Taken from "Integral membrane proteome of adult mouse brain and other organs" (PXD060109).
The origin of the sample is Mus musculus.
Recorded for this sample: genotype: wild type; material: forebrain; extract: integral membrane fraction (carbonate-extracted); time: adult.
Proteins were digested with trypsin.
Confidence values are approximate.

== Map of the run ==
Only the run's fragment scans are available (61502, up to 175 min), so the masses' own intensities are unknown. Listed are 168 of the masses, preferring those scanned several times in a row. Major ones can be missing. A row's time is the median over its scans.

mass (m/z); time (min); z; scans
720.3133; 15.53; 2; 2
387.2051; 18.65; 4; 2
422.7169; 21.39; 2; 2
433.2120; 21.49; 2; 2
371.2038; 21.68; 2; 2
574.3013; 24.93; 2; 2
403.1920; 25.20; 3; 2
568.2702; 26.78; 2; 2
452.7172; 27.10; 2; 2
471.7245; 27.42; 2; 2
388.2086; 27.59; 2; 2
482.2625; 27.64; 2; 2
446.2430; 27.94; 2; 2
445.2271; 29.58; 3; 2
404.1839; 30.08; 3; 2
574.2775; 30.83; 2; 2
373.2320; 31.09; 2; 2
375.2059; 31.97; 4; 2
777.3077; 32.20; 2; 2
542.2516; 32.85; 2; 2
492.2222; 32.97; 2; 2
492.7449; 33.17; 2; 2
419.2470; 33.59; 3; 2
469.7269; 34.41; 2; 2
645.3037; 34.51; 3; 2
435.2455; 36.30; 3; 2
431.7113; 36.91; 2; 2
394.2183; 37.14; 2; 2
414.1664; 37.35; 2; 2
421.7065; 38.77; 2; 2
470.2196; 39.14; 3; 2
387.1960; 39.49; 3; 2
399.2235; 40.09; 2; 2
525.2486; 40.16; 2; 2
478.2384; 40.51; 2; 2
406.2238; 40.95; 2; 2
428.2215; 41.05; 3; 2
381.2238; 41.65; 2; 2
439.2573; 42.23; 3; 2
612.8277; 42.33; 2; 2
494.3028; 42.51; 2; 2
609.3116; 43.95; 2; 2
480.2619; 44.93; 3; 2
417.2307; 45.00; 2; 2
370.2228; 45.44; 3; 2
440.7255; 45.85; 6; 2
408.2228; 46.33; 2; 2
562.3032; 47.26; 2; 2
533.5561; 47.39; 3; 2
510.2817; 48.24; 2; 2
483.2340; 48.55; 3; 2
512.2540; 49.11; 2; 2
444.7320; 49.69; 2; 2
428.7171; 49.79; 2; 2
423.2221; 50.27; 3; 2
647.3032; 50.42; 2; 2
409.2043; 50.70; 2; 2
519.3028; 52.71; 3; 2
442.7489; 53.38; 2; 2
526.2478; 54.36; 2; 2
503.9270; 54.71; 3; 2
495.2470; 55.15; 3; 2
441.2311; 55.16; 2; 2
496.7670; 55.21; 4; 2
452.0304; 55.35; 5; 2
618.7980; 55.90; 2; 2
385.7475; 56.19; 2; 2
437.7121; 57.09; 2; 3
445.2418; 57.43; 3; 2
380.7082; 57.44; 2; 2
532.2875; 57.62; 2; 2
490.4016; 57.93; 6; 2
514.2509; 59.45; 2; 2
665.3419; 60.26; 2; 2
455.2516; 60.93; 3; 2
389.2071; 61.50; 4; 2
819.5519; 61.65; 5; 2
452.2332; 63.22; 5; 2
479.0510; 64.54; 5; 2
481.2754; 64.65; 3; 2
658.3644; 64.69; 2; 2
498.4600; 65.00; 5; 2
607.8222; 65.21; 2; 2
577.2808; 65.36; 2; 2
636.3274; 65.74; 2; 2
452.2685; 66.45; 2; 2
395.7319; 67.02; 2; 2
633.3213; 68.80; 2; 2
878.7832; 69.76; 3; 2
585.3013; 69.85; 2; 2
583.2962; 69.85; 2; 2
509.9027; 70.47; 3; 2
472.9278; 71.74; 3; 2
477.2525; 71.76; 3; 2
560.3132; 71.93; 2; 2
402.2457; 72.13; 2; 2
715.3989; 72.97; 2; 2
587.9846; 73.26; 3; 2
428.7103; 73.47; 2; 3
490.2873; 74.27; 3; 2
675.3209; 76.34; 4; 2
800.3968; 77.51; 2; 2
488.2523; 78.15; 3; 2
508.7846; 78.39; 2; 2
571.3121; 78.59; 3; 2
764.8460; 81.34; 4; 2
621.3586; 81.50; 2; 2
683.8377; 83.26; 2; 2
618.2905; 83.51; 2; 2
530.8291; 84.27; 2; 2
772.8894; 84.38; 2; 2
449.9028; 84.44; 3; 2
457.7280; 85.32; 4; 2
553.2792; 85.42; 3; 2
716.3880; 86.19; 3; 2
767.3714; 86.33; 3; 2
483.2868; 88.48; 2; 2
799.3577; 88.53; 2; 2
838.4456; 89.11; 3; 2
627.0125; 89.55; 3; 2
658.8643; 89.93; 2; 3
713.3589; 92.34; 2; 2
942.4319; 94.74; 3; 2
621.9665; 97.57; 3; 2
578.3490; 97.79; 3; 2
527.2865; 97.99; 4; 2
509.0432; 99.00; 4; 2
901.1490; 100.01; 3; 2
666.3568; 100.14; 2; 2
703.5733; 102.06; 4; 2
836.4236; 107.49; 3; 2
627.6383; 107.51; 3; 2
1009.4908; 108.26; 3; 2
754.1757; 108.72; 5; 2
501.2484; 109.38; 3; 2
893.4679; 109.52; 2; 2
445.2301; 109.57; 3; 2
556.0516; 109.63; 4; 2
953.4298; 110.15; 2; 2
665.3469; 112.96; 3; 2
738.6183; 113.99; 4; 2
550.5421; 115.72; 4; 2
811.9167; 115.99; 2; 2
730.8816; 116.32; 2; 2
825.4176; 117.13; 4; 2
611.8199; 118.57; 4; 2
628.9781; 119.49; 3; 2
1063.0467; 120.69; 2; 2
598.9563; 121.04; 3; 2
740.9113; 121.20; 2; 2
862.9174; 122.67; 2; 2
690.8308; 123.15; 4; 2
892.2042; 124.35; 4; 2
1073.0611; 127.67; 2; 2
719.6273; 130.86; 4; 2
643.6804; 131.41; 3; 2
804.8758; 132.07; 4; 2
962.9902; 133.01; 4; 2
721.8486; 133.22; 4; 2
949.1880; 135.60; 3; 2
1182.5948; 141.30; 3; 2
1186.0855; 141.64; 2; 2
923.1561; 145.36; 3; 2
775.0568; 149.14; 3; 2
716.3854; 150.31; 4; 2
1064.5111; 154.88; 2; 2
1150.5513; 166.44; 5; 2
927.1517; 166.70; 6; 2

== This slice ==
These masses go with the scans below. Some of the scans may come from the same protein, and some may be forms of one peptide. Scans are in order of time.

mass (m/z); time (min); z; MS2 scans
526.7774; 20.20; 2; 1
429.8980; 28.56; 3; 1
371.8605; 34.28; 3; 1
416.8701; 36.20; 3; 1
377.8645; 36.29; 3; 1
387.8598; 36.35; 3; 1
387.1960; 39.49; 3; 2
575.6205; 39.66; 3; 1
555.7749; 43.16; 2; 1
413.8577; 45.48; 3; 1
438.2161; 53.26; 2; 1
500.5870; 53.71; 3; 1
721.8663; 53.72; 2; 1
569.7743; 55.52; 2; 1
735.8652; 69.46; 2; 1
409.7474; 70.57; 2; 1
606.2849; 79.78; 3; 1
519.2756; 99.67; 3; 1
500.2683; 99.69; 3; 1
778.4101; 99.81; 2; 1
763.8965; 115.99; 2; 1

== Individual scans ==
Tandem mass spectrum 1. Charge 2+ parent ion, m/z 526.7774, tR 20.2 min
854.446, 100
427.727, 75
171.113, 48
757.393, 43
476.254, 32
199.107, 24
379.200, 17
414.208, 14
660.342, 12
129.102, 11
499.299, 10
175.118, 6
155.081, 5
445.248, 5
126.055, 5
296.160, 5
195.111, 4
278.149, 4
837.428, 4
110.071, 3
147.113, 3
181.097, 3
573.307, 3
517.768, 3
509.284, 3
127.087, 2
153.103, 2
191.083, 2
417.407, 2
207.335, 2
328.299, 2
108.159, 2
Interpreted peaks: {"175.12": "y1", "445.25": "y4", "573.31": "y5", "660.34": "y6", "757.39": "y7", "379.20": "y7^2", "854.45": "y8", "427.73": "y8^2", "476.25": "y9^2", "199.11": "b2", "296.16": "b3", "181.10": "b2-H2O", "278.15": "b3-H2O", "171.11": "a2", "517.77": "precursor-H2O^2", "195.11": "internal PP"}
Candidates, best first:
#1 TPPPSQGK[+27.9949]GR (0.85)
Protein: Isoform 4 of Myelin basic protein (Mbp, P04370-4)

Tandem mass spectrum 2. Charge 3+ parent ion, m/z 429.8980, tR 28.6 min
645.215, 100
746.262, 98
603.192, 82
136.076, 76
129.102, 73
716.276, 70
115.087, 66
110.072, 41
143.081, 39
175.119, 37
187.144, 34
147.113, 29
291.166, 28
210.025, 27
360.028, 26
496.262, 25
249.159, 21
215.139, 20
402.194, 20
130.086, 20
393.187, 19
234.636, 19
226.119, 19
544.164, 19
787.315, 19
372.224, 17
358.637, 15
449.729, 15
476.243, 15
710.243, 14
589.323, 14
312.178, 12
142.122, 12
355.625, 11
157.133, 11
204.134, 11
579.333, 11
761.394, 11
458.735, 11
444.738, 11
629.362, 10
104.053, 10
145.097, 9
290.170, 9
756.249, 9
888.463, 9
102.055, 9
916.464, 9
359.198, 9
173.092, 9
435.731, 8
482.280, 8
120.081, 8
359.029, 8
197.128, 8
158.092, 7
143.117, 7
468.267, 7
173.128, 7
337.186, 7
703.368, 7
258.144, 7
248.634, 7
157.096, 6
Interpreted peaks: {"147.11": "y1", "372.22": "y3", "629.36": "y6", "496.26": "b4", "248.63": "b4^2", "402.19": "b7^2", "916.46": "b8", "458.74": "b8^2", "129.10": "y1-H2O", "130.09": "y1-NH3", "258.14": "y2-NH3", "393.19": "b7-H2O^2", "449.73": "b8-H2O^2", "468.27": "a4", "888.46": "a8", "110.07": "H immonium", "136.08": "Y immonium"}
Candidates, best first:
#1 RTTHYGSLPQK (0.99)
Protein: Isoform 4 of Myelin basic protein (Mbp, P04370-4) (or a close relative)

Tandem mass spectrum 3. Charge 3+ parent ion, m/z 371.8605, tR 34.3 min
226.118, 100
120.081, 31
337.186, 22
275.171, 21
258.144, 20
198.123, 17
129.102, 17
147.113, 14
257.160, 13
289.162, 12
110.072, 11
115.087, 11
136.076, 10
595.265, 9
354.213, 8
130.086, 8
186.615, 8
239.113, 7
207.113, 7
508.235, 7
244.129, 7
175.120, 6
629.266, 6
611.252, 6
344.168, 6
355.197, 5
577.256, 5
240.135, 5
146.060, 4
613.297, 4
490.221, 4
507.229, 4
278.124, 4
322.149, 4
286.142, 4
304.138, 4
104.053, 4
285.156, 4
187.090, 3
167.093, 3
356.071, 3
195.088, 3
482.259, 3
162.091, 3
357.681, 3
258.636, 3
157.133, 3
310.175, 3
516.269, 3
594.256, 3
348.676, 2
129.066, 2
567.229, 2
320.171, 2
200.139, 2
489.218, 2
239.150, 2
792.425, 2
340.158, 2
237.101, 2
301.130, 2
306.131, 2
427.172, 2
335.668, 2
Interpreted peaks: {"147.11": "y1", "275.17": "y2", "186.62": "y3^2", "792.43": "y7", "322.15": "b3", "629.27": "b6", "129.10": "y1-H2O", "130.09": "y1-NH3", "257.16": "y2-H2O", "258.14": "y2-NH3", "354.21": "y3-H2O", "355.20": "y3-NH3", "304.14": "b3-H2O", "611.25": "b6-H2O", "306.13": "b6-H2O^2", "110.07": "H immonium", "136.08": "Y immonium"}
Candidates, best first:
#1 TT[-18.0106]HYGSLPQK (0.45)
#2 T[-18.0106]THYGSLPQK (0.45)
Protein: Isoform 4 of Myelin basic protein (Mbp, P04370-4) (or a close relative)

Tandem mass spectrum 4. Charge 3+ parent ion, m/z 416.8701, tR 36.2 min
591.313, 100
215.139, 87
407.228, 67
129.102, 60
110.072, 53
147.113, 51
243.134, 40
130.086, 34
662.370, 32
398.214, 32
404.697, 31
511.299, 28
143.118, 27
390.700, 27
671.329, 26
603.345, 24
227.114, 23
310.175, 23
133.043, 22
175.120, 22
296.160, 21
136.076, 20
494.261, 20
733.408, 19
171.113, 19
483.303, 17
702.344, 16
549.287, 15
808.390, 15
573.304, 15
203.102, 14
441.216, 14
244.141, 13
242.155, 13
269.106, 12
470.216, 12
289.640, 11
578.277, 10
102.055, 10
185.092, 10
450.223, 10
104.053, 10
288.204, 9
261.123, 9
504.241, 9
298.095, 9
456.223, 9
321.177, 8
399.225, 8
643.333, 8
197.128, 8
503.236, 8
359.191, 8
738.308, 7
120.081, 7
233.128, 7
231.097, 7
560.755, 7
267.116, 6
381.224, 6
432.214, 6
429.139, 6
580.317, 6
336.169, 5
Interpreted peaks: {"147.11": "y1", "310.18": "y2", "441.22": "y3", "578.28": "y4", "289.64": "y4^2", "738.31": "y5", "503.24": "y8^2", "244.14": "b2", "398.21": "b4", "511.30": "b5", "671.33": "b6", "336.17": "b6^2", "808.39": "b7", "404.70": "b7^2", "470.22": "b8^2", "129.10": "y1-H2O", "130.09": "y1-NH3", "227.11": "b2-NH3", "483.30": "a5", "643.33": "a6", "429.14": "internal C[+57.0215]HM", "104.05": "M immonium", "110.07": "H immonium", "133.04": "C(cam) immonium", "136.08": "Y immonium"}
Candidates, best first:
#1 SRPGLC[+57.0215]HMYK (0.99)
Protein: Isoform 4 of Myelin basic protein (Mbp, P04370-4)

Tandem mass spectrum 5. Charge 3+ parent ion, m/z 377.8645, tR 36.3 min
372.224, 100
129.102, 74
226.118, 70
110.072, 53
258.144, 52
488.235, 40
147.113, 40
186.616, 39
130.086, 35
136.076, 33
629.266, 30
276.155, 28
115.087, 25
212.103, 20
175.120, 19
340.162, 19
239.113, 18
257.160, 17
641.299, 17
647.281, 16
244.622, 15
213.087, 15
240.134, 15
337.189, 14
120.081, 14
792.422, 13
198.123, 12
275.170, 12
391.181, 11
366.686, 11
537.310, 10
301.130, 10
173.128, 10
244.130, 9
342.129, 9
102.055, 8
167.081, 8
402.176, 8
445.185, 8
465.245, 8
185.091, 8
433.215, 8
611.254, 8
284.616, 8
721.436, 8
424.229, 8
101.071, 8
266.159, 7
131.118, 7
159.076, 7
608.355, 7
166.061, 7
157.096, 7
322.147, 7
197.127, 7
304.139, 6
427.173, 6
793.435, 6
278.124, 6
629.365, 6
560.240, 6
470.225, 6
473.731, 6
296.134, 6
Relative to scan 2, the neutral mass is about 156.10 Da lighter. The peaks in common include scan 2's y1, y3 and y6. Moved by the same mass: that scan's b4 to 340.16 (b3 here).
Interpreted peaks: {"147.11": "y1", "275.17": "y2", "372.22": "y3", "186.62": "y3^2", "629.37": "y6", "792.42": "y7", "465.25": "y8^2", "340.16": "b3", "560.24": "b5", "647.28": "b6", "129.10": "y1-H2O", "130.09": "y1-NH3", "257.16": "y2-H2O", "258.14": "y2-NH3", "185.09": "b2-H2O", "322.15": "b3-H2O", "629.27": "b6-H2O", "198.12": "internal PQ-CO", "226.12": "internal PQ", "239.11": "internal TH", "301.13": "internal HY", "402.18": "internal THY", "445.19": "internal HYGS", "101.07": "Q immonium", "110.07": "H immonium", "136.08": "Y immonium"}
Candidates, best first:
#1 TTHYGSLPQK (0.99)
Protein: Isoform 4 of Myelin basic protein (Mbp, P04370-4) (or a close relative)
Probable second peptide in the scan: KHSAILASPNPDEK/4 at m/z 377.45, with b2 266.16, y2 276.16, y3 391.18, b4 424.23, y4 488.24, b5 537.31, b7 721.44

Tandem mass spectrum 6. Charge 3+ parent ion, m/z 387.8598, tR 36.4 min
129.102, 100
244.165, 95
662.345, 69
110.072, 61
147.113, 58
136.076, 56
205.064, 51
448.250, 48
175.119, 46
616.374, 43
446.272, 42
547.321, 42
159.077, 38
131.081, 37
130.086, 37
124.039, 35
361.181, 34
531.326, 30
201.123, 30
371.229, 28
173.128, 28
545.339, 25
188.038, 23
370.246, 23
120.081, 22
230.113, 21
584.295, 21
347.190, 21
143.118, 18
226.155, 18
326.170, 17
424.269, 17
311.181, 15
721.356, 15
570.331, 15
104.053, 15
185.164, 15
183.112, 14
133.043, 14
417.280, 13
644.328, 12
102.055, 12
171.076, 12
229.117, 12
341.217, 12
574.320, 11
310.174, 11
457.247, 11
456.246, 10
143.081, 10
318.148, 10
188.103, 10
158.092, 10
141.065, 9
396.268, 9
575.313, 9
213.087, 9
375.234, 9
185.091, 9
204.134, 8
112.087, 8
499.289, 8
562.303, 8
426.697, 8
Compared with scan 4, this peptide measures about 87.03 Da lighter. Shared peaks include that scan's y1 and y2. Moved by the same mass, divided by the ion's charge: that scan's b4 to 311.18 (b3 here), b5 to 424.27 (b4 here), b6 to 584.30 (b5 here), b7 to 721.36 (b6 here), b7^2 to 361.18 (b6^2 here).
Interpreted peaks: {"147.11": "y1", "310.17": "y2", "311.18": "b3", "424.27": "b4", "584.30": "b5", "721.36": "b6", "361.18": "b6^2", "426.70": "b7^2", "129.10": "y1-H2O", "130.09": "y1-NH3", "396.27": "a4", "104.05": "M immonium", "110.07": "H immonium", "112.09": "R-NH3 immonium", "133.04": "C(cam) immonium", "136.08": "Y immonium"}
Candidates, best first:
#1 RPGLC[+57.0215]HMYK (0.99)
Protein: Isoform 4 of Myelin basic protein (Mbp, P04370-4)

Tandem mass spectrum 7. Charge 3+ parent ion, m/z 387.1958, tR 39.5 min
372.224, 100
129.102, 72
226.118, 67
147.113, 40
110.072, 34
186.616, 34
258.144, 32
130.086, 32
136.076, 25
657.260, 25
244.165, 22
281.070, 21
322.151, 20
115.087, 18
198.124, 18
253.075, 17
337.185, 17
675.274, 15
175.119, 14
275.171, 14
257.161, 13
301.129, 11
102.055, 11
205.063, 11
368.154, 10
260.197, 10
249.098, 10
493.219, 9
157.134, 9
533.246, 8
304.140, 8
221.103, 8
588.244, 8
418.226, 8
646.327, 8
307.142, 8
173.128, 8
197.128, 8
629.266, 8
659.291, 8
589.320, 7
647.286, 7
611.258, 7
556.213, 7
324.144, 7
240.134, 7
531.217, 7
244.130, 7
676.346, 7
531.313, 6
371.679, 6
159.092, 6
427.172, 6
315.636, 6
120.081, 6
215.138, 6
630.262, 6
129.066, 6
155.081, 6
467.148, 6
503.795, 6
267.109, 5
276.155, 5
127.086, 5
Against scan 5, the neutral mass is about 27.99 Da heavier. Recurring here: scan 5's y1, y2, y3 and y3^2. Moved by the same mass: that scan's b3 to 368.15, b5 to 588.24, b6 to 675.27.
Interpreted peaks: {"147.11": "y1", "275.17": "y2", "372.22": "y3", "186.62": "y3^2", "368.15": "b3", "531.22": "b4", "588.24": "b5", "675.27": "b6", "129.10": "y1-H2O", "130.09": "y1-NH3", "257.16": "y2-H2O", "258.14": "y2-NH3", "657.26": "b6-H2O", "102.06": "a1", "198.12": "internal PQ-CO", "226.12": "internal PQ", "301.13": "internal HY", "110.07": "H immonium", "136.08": "Y immonium"}
Candidates, best first:
#1 [+27.9949]-TTHYGSLPQK (0.70)
#2 TT[+27.9949]HYGSLPQK (0.05)
Protein: Isoform 4 of Myelin basic protein (Mbp, P04370-4) (or a close relative), if the peptide is right

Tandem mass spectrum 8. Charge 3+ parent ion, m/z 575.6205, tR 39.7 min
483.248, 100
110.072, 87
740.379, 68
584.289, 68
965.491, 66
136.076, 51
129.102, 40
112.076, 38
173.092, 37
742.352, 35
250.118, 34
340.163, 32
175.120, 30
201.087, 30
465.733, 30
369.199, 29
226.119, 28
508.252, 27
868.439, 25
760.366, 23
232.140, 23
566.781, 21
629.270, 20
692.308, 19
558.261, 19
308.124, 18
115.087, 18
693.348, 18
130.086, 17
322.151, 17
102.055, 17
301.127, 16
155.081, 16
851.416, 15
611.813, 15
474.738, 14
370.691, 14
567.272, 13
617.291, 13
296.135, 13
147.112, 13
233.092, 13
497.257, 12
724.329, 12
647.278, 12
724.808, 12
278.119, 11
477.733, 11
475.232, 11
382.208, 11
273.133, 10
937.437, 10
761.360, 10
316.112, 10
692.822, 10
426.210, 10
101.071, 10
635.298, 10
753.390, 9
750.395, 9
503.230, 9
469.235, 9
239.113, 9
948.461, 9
Relative to scan 5, the neutral mass is about 593.27 Da heavier. Recurring here: that scan's b3 and b6. Shifted by that mass, divided by the ion's charge: scan 5's y1 to 740.38 (y6 here), y2 to 868.44 (y7 here), y3 to 965.49 (y8 here), y3^2 to 483.25 (y8^2 here).
Interpreted peaks: {"175.12": "y1", "232.14": "y2", "369.20": "y3", "497.26": "y4", "584.29": "y5", "740.38": "y6", "370.69": "y6^2", "868.44": "y7", "965.49": "y8", "483.25": "y8^2", "611.81": "y11^2", "693.35": "y12^2", "508.25": "y13^3", "340.16": "b3", "503.23": "b4", "647.28": "b6", "760.37": "b7", "851.42": "y7-NH3", "426.21": "y7-NH3^2", "948.46": "y8-NH3", "474.74": "y8-NH3^2", "322.15": "b3-H2O", "629.27": "b6-H2O", "742.35": "b7-H2O", "475.23": "a4", "226.12": "internal PQ", "239.11": "internal TH", "273.13": "internal HY-CO", "301.13": "internal HY", "308.12": "internal YGS", "382.21": "internal PQK[+27.9949]", "101.07": "Q immonium", "110.07": "H immonium", "136.08": "Y immonium"}
Candidates, best first:
#1 TTHYGSLPQK[+27.9949]SQHGR (0.90)
Protein: Isoform 4 of Myelin basic protein (Mbp, P04370-4) (or a close relative)

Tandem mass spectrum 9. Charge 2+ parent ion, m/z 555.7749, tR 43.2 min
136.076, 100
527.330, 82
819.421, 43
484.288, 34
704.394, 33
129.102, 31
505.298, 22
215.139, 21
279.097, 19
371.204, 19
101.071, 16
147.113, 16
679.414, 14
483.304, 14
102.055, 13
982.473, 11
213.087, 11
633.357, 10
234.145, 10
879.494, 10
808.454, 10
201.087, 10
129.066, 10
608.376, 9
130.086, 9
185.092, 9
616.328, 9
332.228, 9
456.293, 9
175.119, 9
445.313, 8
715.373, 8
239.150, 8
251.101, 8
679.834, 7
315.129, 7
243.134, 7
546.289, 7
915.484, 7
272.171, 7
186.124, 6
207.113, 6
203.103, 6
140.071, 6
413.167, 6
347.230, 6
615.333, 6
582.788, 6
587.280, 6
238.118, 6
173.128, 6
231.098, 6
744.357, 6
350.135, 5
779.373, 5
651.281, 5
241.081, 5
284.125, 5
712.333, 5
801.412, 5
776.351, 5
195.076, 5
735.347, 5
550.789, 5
Interpreted peaks: {"147.11": "y1", "234.15": "y2", "347.23": "y3", "505.30": "y5", "633.36": "y6", "704.39": "y7", "819.42": "y8", "129.07": "b2", "129.10": "y1-H2O", "130.09": "y1-NH3", "616.33": "y6-NH3", "801.41": "y8-H2O", "101.07": "a2", "315.13": "internal DAQ", "350.14": "internal AYD", "136.08": "Y immonium"}
Candidates, best first:
#1 GAYDAQGTLSK (0.99)
Protein: Isoform 4 of Myelin basic protein (Mbp, P04370-4) (or a close relative)
Probable second peptide in the scan: ETAEAYLGKK/2 at m/z 555.30, with b2 231.10, y3 332.23, y4 445.31, y5 608.38, y6 679.41, y7 808.45, y8 879.49

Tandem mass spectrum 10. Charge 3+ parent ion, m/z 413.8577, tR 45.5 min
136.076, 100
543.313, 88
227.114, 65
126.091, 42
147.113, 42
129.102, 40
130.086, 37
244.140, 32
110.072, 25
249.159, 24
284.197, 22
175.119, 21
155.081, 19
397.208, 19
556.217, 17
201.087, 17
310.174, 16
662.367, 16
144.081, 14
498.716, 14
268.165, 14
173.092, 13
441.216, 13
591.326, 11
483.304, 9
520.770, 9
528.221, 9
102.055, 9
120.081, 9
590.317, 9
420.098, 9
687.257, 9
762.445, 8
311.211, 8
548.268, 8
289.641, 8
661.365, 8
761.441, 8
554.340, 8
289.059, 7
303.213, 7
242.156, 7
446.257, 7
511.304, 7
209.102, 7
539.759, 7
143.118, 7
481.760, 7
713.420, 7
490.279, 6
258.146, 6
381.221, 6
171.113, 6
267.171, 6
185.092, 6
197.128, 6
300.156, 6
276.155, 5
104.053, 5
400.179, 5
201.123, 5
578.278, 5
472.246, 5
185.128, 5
Against scan 4, this peptide measures about 9.04 Da lighter. Recurring here: scan 4's b2, y1, y2, y3, y4 and y4^2. Moved by the same mass, divided by the ion's charge: that scan's b7^2 to 400.18, y8^2 to 498.72.
Interpreted peaks: {"147.11": "y1", "310.17": "y2", "441.22": "y3", "578.28": "y4", "289.64": "y4^2", "498.72": "y8^2", "244.14": "b2", "400.18": "b7^2", "129.10": "y1-H2O", "130.09": "y1-NH3", "227.11": "b2-NH3", "268.17": "internal PGL", "420.10": "internal C[+47.9847]HM", "556.22": "internal PGLC[+47.9847]H", "687.26": "internal PGLC[+47.9847]HM", "104.05": "M immonium", "110.07": "H immonium", "136.08": "Y immonium"}
Candidates, best first:
#1 SRPGLC[+47.9847]HMYK (0.90)
Protein: Isoform 4 of Myelin basic protein (Mbp, P04370-4)

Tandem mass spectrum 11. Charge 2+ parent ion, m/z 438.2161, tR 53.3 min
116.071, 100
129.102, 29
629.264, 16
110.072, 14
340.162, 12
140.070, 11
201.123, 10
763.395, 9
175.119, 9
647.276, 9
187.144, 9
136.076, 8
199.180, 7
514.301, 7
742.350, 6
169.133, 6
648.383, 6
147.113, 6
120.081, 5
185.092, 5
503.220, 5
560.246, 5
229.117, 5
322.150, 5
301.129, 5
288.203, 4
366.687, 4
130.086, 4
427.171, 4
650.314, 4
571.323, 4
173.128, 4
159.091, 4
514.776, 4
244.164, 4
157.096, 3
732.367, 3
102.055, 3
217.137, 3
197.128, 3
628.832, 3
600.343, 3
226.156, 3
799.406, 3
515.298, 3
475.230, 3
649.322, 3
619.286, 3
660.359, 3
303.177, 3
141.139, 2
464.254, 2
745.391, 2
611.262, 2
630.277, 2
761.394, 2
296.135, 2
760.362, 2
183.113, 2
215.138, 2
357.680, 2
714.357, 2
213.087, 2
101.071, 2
Against scan 5, this peptide measures about 256.15 Da lighter. Shared peaks include that scan's b3, b5 and b6. Moved by the same mass: scan 5's y3 to 116.07 (y1 here).
Interpreted peaks: {"116.07": "y1", "340.16": "b3", "503.22": "b4", "560.25": "b5", "647.28": "b6", "760.36": "b7", "185.09": "b2-H2O", "322.15": "b3-H2O", "629.26": "b6-H2O", "742.35": "b7-H2O", "475.23": "a4", "619.29": "a6", "732.37": "a7", "173.13": "internal SL-CO", "183.11": "internal SL-H2O", "201.12": "internal SL", "301.13": "internal HY", "110.07": "H immonium", "136.08": "Y immonium"}
Candidates, best first:
#1 TTHYGSLP (0.98)
Protein: Isoform 4 of Myelin basic protein (Mbp, P04370-4) (or a close relative)

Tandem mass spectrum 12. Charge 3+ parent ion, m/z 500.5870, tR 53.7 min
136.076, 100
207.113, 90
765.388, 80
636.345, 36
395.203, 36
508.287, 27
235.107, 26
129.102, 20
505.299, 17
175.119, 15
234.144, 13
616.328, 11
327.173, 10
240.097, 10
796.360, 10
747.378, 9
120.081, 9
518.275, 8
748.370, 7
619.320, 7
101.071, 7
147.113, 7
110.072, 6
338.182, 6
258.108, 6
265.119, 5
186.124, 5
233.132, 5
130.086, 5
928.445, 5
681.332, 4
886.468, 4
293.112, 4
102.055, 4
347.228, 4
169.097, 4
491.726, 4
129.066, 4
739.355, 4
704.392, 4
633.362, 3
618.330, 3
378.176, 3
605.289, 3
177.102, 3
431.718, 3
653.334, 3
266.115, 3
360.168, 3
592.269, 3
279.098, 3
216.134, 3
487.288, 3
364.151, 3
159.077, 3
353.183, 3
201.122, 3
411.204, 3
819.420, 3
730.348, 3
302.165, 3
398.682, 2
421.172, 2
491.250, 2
Interpreted peaks: {"147.11": "y1", "234.14": "y2", "347.23": "y3", "505.30": "y5", "633.36": "y6", "704.39": "y7", "819.42": "y8", "518.28": "b5", "681.33": "b6", "796.36": "b7", "398.68": "b7^2", "129.10": "y1-H2O", "130.09": "y1-NH3", "216.13": "y2-H2O", "487.29": "y5-H2O", "616.33": "y6-NH3", "653.33": "a6", "421.17": "internal AYDA", "101.07": "Q immonium", "120.08": "F immonium", "136.08": "Y immonium"}
Candidates, best first:
#1 [+57.0215]-GFKGAYDAQGTLSK (0.50)
#2 GFK[+57.0215]GAYDAQGTLSK (0.20)
Protein: Isoform 4 of Myelin basic protein (Mbp, P04370-4) (or a close relative), if the peptide is right

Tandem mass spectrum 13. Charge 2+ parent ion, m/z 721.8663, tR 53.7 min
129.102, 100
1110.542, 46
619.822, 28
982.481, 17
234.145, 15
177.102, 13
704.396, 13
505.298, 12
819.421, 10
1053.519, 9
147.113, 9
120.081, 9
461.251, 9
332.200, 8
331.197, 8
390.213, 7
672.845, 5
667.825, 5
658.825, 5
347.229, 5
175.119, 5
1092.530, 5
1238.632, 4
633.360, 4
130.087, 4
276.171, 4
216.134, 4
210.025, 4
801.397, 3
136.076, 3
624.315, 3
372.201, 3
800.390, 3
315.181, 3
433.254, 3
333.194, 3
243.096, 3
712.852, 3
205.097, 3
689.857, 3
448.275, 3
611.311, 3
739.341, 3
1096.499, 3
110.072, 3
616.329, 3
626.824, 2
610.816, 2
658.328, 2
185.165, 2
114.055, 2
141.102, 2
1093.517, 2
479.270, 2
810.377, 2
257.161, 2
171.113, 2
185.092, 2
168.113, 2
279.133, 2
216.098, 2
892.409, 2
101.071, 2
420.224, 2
Relative to scan 9, the neutral mass is about 332.18 Da heavier. The peaks in common include scan 9's y1, y2, y3, y5, y6, y7 and y8. Moved by the same mass: that scan's b2 to 461.25 (b5 here).
Interpreted peaks: {"147.11": "y1", "234.15": "y2", "347.23": "y3", "448.28": "y4", "505.30": "y5", "633.36": "y6", "704.40": "y7", "819.42": "y8", "982.48": "y9", "1053.52": "y10", "1110.54": "y11", "1238.63": "y12", "619.82": "y12^2", "205.10": "b2", "333.19": "b3", "390.21": "b4", "461.25": "b5", "624.32": "b6", "739.34": "b7", "810.38": "b8", "1096.50": "b11", "129.10": "y1-H2O", "130.09": "y1-NH3", "216.13": "y2-H2O", "616.33": "y6-NH3", "1092.53": "y11-H2O", "1093.52": "y11-NH3", "610.82": "y12-H2O^2", "611.31": "y12-NH3^2", "315.18": "b3-H2O", "372.20": "b4-H2O", "177.10": "a2", "433.25": "a5", "257.16": "internal KGA", "276.17": "internal FK", "420.22": "internal KGAY", "101.07": "Q immonium", "120.08": "F immonium", "136.08": "Y immonium"}
Candidates, best first:
#1 GFKGAYDAQGTLSK (0.99)
Protein: Isoform 4 of Myelin basic protein (Mbp, P04370-4) (or a close relative)

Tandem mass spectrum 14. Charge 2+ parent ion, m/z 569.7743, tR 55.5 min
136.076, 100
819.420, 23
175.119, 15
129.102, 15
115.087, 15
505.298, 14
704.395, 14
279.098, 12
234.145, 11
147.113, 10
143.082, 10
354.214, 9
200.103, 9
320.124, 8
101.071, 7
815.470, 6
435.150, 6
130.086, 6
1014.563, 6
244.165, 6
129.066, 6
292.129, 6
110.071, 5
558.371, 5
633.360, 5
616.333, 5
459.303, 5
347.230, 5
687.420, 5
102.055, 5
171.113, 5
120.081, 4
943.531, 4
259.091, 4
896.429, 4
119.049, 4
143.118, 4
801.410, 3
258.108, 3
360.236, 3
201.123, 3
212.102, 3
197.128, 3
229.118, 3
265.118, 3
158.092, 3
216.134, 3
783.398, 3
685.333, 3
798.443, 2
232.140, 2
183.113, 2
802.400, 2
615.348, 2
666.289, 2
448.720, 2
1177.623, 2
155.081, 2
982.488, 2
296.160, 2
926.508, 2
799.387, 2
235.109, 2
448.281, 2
Against scan 9, the neutral mass is about 28.00 Da heavier. Shared peaks include scan 9's y1, y2, y3, y5, y6, y7 and y8.
Interpreted peaks: {"147.11": "y1", "234.15": "y2", "347.23": "y3", "448.28": "y4", "505.30": "y5", "633.36": "y6", "704.40": "y7", "819.42": "y8", "982.49": "y9", "320.12": "b3", "435.15": "b4", "129.10": "y1-H2O", "130.09": "y1-NH3", "216.13": "y2-H2O", "615.35": "y6-H2O", "616.33": "y6-NH3", "801.41": "y8-H2O", "802.40": "y8-NH3", "129.07": "a2", "292.13": "a3", "183.11": "internal LS-H2O", "200.10": "internal AQ", "201.12": "internal LS", "235.11": "internal AY", "279.10": "internal YD", "101.07": "Q immonium", "136.08": "Y immonium"}
Candidates, best first:
#1 [+27.9949]-GAYDAQGTLSK (0.85)
Protein: Isoform 4 of Myelin basic protein (Mbp, P04370-4) (or a close relative)

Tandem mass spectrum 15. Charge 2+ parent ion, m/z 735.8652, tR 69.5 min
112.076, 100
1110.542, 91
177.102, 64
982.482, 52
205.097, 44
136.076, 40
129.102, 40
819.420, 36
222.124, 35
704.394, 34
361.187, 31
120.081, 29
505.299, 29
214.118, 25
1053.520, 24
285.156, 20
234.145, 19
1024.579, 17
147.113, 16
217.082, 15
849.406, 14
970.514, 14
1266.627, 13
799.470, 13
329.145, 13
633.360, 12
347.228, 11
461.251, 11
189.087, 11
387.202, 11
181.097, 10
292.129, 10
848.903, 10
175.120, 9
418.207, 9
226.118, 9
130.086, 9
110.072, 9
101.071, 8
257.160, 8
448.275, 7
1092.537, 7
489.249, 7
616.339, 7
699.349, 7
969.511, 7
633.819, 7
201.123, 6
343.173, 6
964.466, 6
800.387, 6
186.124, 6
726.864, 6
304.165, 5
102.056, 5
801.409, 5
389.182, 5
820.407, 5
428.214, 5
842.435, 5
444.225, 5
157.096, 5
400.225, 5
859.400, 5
Against scan 13, this peptide measures about 28.00 Da heavier. The peaks in common include that scan's y4, y5, y6, y7, y8, y9, y10 and y11. Shifted by that mass, divided by the ion's charge: scan 13's b3 to 361.19, b4 to 418.21, b5 to 489.25, y12 to 1266.63, y12^2 to 633.82.
Interpreted peaks: {"147.11": "y1", "234.15": "y2", "347.23": "y3", "448.28": "y4", "505.30": "y5", "633.36": "y6", "704.39": "y7", "819.42": "y8", "982.48": "y9", "1053.52": "y10", "1110.54": "y11", "1266.63": "y12", "633.82": "y12^2", "205.10": "b2", "361.19": "b3", "418.21": "b4", "489.25": "b5", "129.10": "y1-H2O", "130.09": "y1-NH3", "801.41": "y8-H2O", "964.47": "y9-H2O", "1092.54": "y11-H2O", "343.17": "b3-H2O", "177.10": "a2", "461.25": "a5", "726.86": "precursor-H2O^2", "186.12": "internal K[+27.9949]G-CO", "201.12": "internal LS", "214.12": "internal K[+27.9949]G", "285.16": "internal K[+27.9949]GA", "292.13": "internal GAY", "304.17": "internal FK[+27.9949]", "101.07": "Q immonium", "120.08": "F immonium", "136.08": "Y immonium"}
Candidates, best first:
#1 GFK[+27.9949]GAYDAQGTLSK (0.90)
Protein: Isoform 4 of Myelin basic protein (Mbp, P04370-4) (or a close relative)

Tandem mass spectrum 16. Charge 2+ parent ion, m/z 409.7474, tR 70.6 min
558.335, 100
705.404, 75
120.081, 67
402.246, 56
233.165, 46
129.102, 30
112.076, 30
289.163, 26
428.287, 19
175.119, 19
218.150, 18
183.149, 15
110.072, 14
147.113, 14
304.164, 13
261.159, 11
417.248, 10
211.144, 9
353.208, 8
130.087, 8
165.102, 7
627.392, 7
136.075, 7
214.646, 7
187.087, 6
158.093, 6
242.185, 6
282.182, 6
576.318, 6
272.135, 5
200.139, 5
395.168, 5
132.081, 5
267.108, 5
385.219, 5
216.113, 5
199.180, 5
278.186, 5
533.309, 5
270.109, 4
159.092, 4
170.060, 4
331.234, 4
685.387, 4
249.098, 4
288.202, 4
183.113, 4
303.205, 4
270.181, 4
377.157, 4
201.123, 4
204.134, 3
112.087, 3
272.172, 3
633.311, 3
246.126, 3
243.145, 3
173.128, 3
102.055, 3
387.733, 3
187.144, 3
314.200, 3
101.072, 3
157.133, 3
Interpreted peaks: {"175.12": "y1", "289.16": "y3", "402.25": "y4", "558.34": "y5", "705.40": "y6", "353.21": "y6^2", "261.16": "b2", "417.25": "b3", "158.09": "y1-NH3", "272.14": "y3-NH3", "385.22": "y4-NH3", "233.17": "a2", "242.19": "internal K[+27.9949]L-CO", "270.18": "internal K[+27.9949]L", "304.16": "internal FK[+27.9949]", "112.09": "R-NH3 immonium", "120.08": "F immonium"}
Candidates, best first:
#1 IFK[+27.9949]LGGR (0.90)
Protein: Isoform 4 of Myelin basic protein (Mbp, P04370-4) (or a close relative)

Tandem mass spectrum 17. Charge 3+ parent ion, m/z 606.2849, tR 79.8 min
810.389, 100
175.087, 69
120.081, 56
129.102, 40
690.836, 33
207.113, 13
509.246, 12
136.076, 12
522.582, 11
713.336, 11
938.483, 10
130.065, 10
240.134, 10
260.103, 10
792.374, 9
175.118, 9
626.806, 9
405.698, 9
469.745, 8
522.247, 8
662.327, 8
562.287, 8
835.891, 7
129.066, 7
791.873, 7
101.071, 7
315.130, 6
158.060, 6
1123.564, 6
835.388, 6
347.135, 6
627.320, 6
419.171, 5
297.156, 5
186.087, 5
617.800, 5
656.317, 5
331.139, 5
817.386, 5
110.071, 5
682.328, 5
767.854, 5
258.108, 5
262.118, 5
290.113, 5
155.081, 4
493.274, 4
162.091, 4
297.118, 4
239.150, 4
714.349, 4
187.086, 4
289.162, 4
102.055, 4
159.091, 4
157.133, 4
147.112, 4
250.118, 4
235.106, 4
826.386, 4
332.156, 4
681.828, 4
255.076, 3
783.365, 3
Interpreted peaks: {"175.12": "y1", "289.16": "y3", "509.25": "y5", "656.32": "y6", "713.34": "y7", "810.39": "y8", "405.70": "y8^2", "938.48": "y9", "469.75": "y9^2", "1123.56": "y11", "562.29": "y11^2", "626.81": "y12^2", "662.33": "y13^2", "690.84": "y14^2", "791.87": "y15^2", "835.39": "y16^2", "235.11": "b2", "617.80": "y12-H2O^2", "681.83": "y14-H2O^2", "682.33": "y14-NH3^2", "783.37": "y15-NH3^2", "826.39": "y16-H2O^2", "419.17": "b3-H2O", "207.11": "a2", "129.07": "internal GA", "155.08": "internal PG", "186.09": "internal GQ", "258.11": "internal GAE", "260.10": "internal W[+15.9949]G", "262.12": "internal GFG", "290.11": "internal SW[+15.9949]", "297.12": "internal EGQ-H2O", "315.13": "internal EGQ", "331.14": "internal W[+15.9949]GA", "347.14": "internal SW[+15.9949]G", "101.07": "Q immonium", "102.06": "E immonium", "120.08": "F immonium", "136.08": "Y immonium", "159.09": "W immonium", "792.37": "y15^2 13C", "835.89": "y16^2 13C"}
Candidates, best first:
#1 FSW[+15.9949]GAEGQKPGFGYGGR (0.90)
Protein: Isoform 4 of Myelin basic protein (Mbp, P04370-4) (or a close relative)

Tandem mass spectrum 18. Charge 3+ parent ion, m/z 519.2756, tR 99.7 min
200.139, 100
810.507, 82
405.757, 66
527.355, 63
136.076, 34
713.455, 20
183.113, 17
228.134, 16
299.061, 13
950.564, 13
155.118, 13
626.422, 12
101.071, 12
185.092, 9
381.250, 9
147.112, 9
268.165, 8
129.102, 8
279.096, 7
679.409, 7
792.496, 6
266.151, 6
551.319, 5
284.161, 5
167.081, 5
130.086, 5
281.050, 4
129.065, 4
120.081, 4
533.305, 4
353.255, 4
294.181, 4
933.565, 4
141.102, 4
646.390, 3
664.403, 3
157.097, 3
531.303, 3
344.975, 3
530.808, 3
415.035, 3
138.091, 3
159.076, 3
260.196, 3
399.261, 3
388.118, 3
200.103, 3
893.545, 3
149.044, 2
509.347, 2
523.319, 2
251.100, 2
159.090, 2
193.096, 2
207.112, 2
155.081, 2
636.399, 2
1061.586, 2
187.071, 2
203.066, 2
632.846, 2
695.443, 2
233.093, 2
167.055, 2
Relative to scan 9, this peptide measures about 445.27 Da heavier. Recurring here: scan 9's b2 and y1. Moved by the same mass: scan 9's y2 to 679.41 (y5 here), y3 to 792.50 (y6 here), y5 to 950.56 (y8 here).
Interpreted peaks: {"147.11": "y1", "294.18": "y2", "679.41": "y5", "792.50": "y6", "893.55": "y7", "950.56": "y8", "632.85": "y11^2", "129.07": "b2", "129.10": "y1-H2O", "130.09": "y1-NH3", "1061.59": "y9-NH3", "530.81": "y9-H2O^2", "531.30": "y9-NH3^2", "101.07": "a2", "120.08": "F immonium", "136.08": "Y immonium"}
Candidates, best first:
#1 GAYDAQGTLSK[+57.0215]IFK (0.70)
Protein: Isoform 4 of Myelin basic protein (Mbp, P04370-4) (or a close relative), if the peptide is right

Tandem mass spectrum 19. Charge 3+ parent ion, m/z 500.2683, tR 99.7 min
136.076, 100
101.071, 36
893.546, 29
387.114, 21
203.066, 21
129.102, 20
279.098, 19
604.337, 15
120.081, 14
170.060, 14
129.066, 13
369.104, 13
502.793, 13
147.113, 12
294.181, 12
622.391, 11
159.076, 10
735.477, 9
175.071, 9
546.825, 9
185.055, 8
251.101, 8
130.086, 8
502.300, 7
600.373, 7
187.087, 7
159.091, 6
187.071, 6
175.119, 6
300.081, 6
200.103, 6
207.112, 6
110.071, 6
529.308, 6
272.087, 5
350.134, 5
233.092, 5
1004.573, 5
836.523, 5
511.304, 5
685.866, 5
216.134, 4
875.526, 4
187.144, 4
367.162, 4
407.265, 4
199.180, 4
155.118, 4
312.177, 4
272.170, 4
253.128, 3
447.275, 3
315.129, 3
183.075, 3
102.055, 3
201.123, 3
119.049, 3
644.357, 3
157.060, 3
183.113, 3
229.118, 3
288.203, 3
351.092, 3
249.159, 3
Against scan 9, the neutral mass is about 388.25 Da heavier. Shared peaks include that scan's b2 and y1. Moved by the same mass: scan 9's y2 to 622.39 (y5 here), y3 to 735.48 (y6 here), y5 to 893.55 (y8 here).
Interpreted peaks: {"147.11": "y1", "294.18": "y2", "407.27": "y3", "622.39": "y5", "735.48": "y6", "836.52": "y7", "893.55": "y8", "447.28": "y8^2", "511.30": "y9^2", "546.83": "y10^2", "604.34": "y11^2", "685.87": "y12^2", "129.07": "b2", "129.10": "y1-H2O", "130.09": "y1-NH3", "875.53": "y8-H2O", "1004.57": "y9-NH3", "502.30": "y9-H2O^2", "502.79": "y9-NH3^2", "101.07": "a2", "159.08": "internal GT", "183.11": "internal LS-H2O", "187.07": "internal DA", "200.10": "internal AQ", "201.12": "internal LS", "216.13": "internal SK", "251.10": "internal YD-CO", "279.10": "internal YD", "315.13": "internal DAQ", "350.13": "internal AYD", "120.08": "F immonium", "136.08": "Y immonium"}
Candidates, best first:
#1 GAYDAQGTLSKIFK (0.99)
Protein: Isoform 4 of Myelin basic protein (Mbp, P04370-4) (or a close relative)

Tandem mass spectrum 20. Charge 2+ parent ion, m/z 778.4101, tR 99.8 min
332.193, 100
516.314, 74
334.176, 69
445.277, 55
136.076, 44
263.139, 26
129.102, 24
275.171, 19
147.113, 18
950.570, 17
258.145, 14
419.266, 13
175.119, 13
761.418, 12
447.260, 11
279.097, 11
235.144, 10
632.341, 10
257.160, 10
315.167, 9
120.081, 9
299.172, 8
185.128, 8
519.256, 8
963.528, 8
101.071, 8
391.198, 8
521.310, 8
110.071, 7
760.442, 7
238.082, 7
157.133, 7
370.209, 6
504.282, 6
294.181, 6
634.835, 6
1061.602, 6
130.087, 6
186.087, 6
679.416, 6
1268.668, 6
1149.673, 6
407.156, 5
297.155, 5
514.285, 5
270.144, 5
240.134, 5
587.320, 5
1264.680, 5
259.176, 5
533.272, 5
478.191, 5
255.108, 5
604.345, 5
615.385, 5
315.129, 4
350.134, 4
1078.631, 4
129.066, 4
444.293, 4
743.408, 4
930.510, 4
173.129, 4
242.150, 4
Relative to scan 19, the neutral mass is about 57.02 Da heavier. Recurring here: scan 19's b2, y1 and y2. Shifted by that mass: scan 19's y5 to 679.42, y8 to 950.57.
Interpreted peaks: {"147.11": "y1", "294.18": "y2", "679.42": "y5", "950.57": "y8", "1078.63": "y9", "1149.67": "y10", "1264.68": "y11", "129.07": "b2", "407.16": "b4", "478.19": "b5", "129.10": "y1-H2O", "130.09": "y1-NH3", "1061.60": "y9-NH3", "101.07": "a2", "120.08": "F immonium", "136.08": "Y immonium"}
Candidates, best first:
#1 GAYDAQGTLSK[+57.0215]IFK (0.70)
Protein: Isoform 4 of Myelin basic protein (Mbp, P04370-4) (or a close relative), if the peptide is right

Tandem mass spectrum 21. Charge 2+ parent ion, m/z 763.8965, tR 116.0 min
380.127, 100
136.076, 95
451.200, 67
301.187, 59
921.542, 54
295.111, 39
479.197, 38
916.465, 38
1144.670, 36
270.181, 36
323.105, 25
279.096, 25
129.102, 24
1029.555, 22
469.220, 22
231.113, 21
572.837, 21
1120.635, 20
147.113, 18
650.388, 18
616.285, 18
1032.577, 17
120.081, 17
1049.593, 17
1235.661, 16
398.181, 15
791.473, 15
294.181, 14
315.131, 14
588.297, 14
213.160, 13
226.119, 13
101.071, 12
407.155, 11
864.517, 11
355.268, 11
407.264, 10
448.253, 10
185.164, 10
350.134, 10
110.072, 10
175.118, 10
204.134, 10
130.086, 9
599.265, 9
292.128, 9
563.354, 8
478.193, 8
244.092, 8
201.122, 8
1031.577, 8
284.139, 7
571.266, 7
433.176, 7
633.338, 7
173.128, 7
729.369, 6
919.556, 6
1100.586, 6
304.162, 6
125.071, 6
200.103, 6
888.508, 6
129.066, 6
Against scan 19, the neutral mass is about 28.00 Da heavier. The peaks in common include scan 19's b2, y1, y2 and y3. Shifted by that mass: scan 19's y5 to 650.39, y7 to 864.52, y8 to 921.54.
Interpreted peaks: {"147.11": "y1", "294.18": "y2", "407.26": "y3", "563.35": "y4", "650.39": "y5", "864.52": "y7", "921.54": "y8", "1049.59": "y9", "1120.64": "y10", "1235.66": "y11", "129.07": "b2", "292.13": "b3", "407.16": "b4", "478.19": "b5", "129.10": "y1-H2O", "130.09": "y1-NH3", "1031.58": "y9-H2O", "1032.58": "y9-NH3", "101.07": "a2", "315.13": "internal DAQ", "350.13": "internal AYD", "120.08": "F immonium", "136.08": "Y immonium"}
Candidates, best first:
#1 GAYDAQGTLSK[+27.9949]IFK (0.90)
Protein: Isoform 4 of Myelin basic protein (Mbp, P04370-4) (or a close relative)

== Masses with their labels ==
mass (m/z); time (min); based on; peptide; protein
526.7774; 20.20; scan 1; TPPPSQGK[+27.9949]GR; Mbp
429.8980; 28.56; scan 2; RTTHYGSLPQK; Mbp (or a close relative)
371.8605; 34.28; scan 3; TT[-18.0106]HYGSLPQK (site uncertain); Mbp (or a close relative)
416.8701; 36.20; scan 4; SRPGLC[+57.0215]HMYK; Mbp
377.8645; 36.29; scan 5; TTHYGSLPQK; Mbp (or a close relative)
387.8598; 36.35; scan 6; RPGLC[+57.0215]HMYK; Mbp
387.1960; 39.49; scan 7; [+27.9949]-TTHYGSLPQK (uncertain); Mbp (or a close relative), if the peptide is right
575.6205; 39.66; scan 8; TTHYGSLPQK[+27.9949]SQHGR; Mbp (or a close relative)
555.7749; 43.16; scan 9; GAYDAQGTLSK; Mbp (or a close relative)
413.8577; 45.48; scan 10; SRPGLC[+47.9847]HMYK; Mbp
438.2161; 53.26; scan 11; TTHYGSLP; Mbp (or a close relative)
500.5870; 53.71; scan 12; [+57.0215]-GFKGAYDAQGTLSK (only a guess); Mbp (or a close relative), if the peptide is right
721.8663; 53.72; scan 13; GFKGAYDAQGTLSK; Mbp (or a close relative)
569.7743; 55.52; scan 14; [+27.9949]-GAYDAQGTLSK; Mbp (or a close relative)
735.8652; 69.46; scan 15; GFK[+27.9949]GAYDAQGTLSK; Mbp (or a close relative)
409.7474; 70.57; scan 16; IFK[+27.9949]LGGR; Mbp (or a close relative)
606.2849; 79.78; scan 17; FSW[+15.9949]GAEGQKPGFGYGGR; Mbp (or a close relative)
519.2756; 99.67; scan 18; GAYDAQGTLSK[+57.0215]IFK (uncertain); Mbp (or a close relative), if the peptide is right
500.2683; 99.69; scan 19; GAYDAQGTLSKIFK; Mbp (or a close relative)
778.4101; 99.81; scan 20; GAYDAQGTLSK[+57.0215]IFK (uncertain); Mbp (or a close relative), if the peptide is right
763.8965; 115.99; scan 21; GAYDAQGTLSK[+27.9949]IFK; Mbp (or a close relative)

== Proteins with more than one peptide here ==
- Scans 1, 2, 3, 4, 5, 6, 8, 9, 10, 11, 13, 14, 15, 16, 17, 19 and 21: 12 peptides of Isoform 4 of Myelin basic protein (Mbp, P04370-4). These scans cover residues 74-83, 88-103, 122-131, 138-154 and 164-184 of its 195 residues. 9 of the peptides could also come from a close relative. Scans 7, 12, 18 and 20 may belong here too.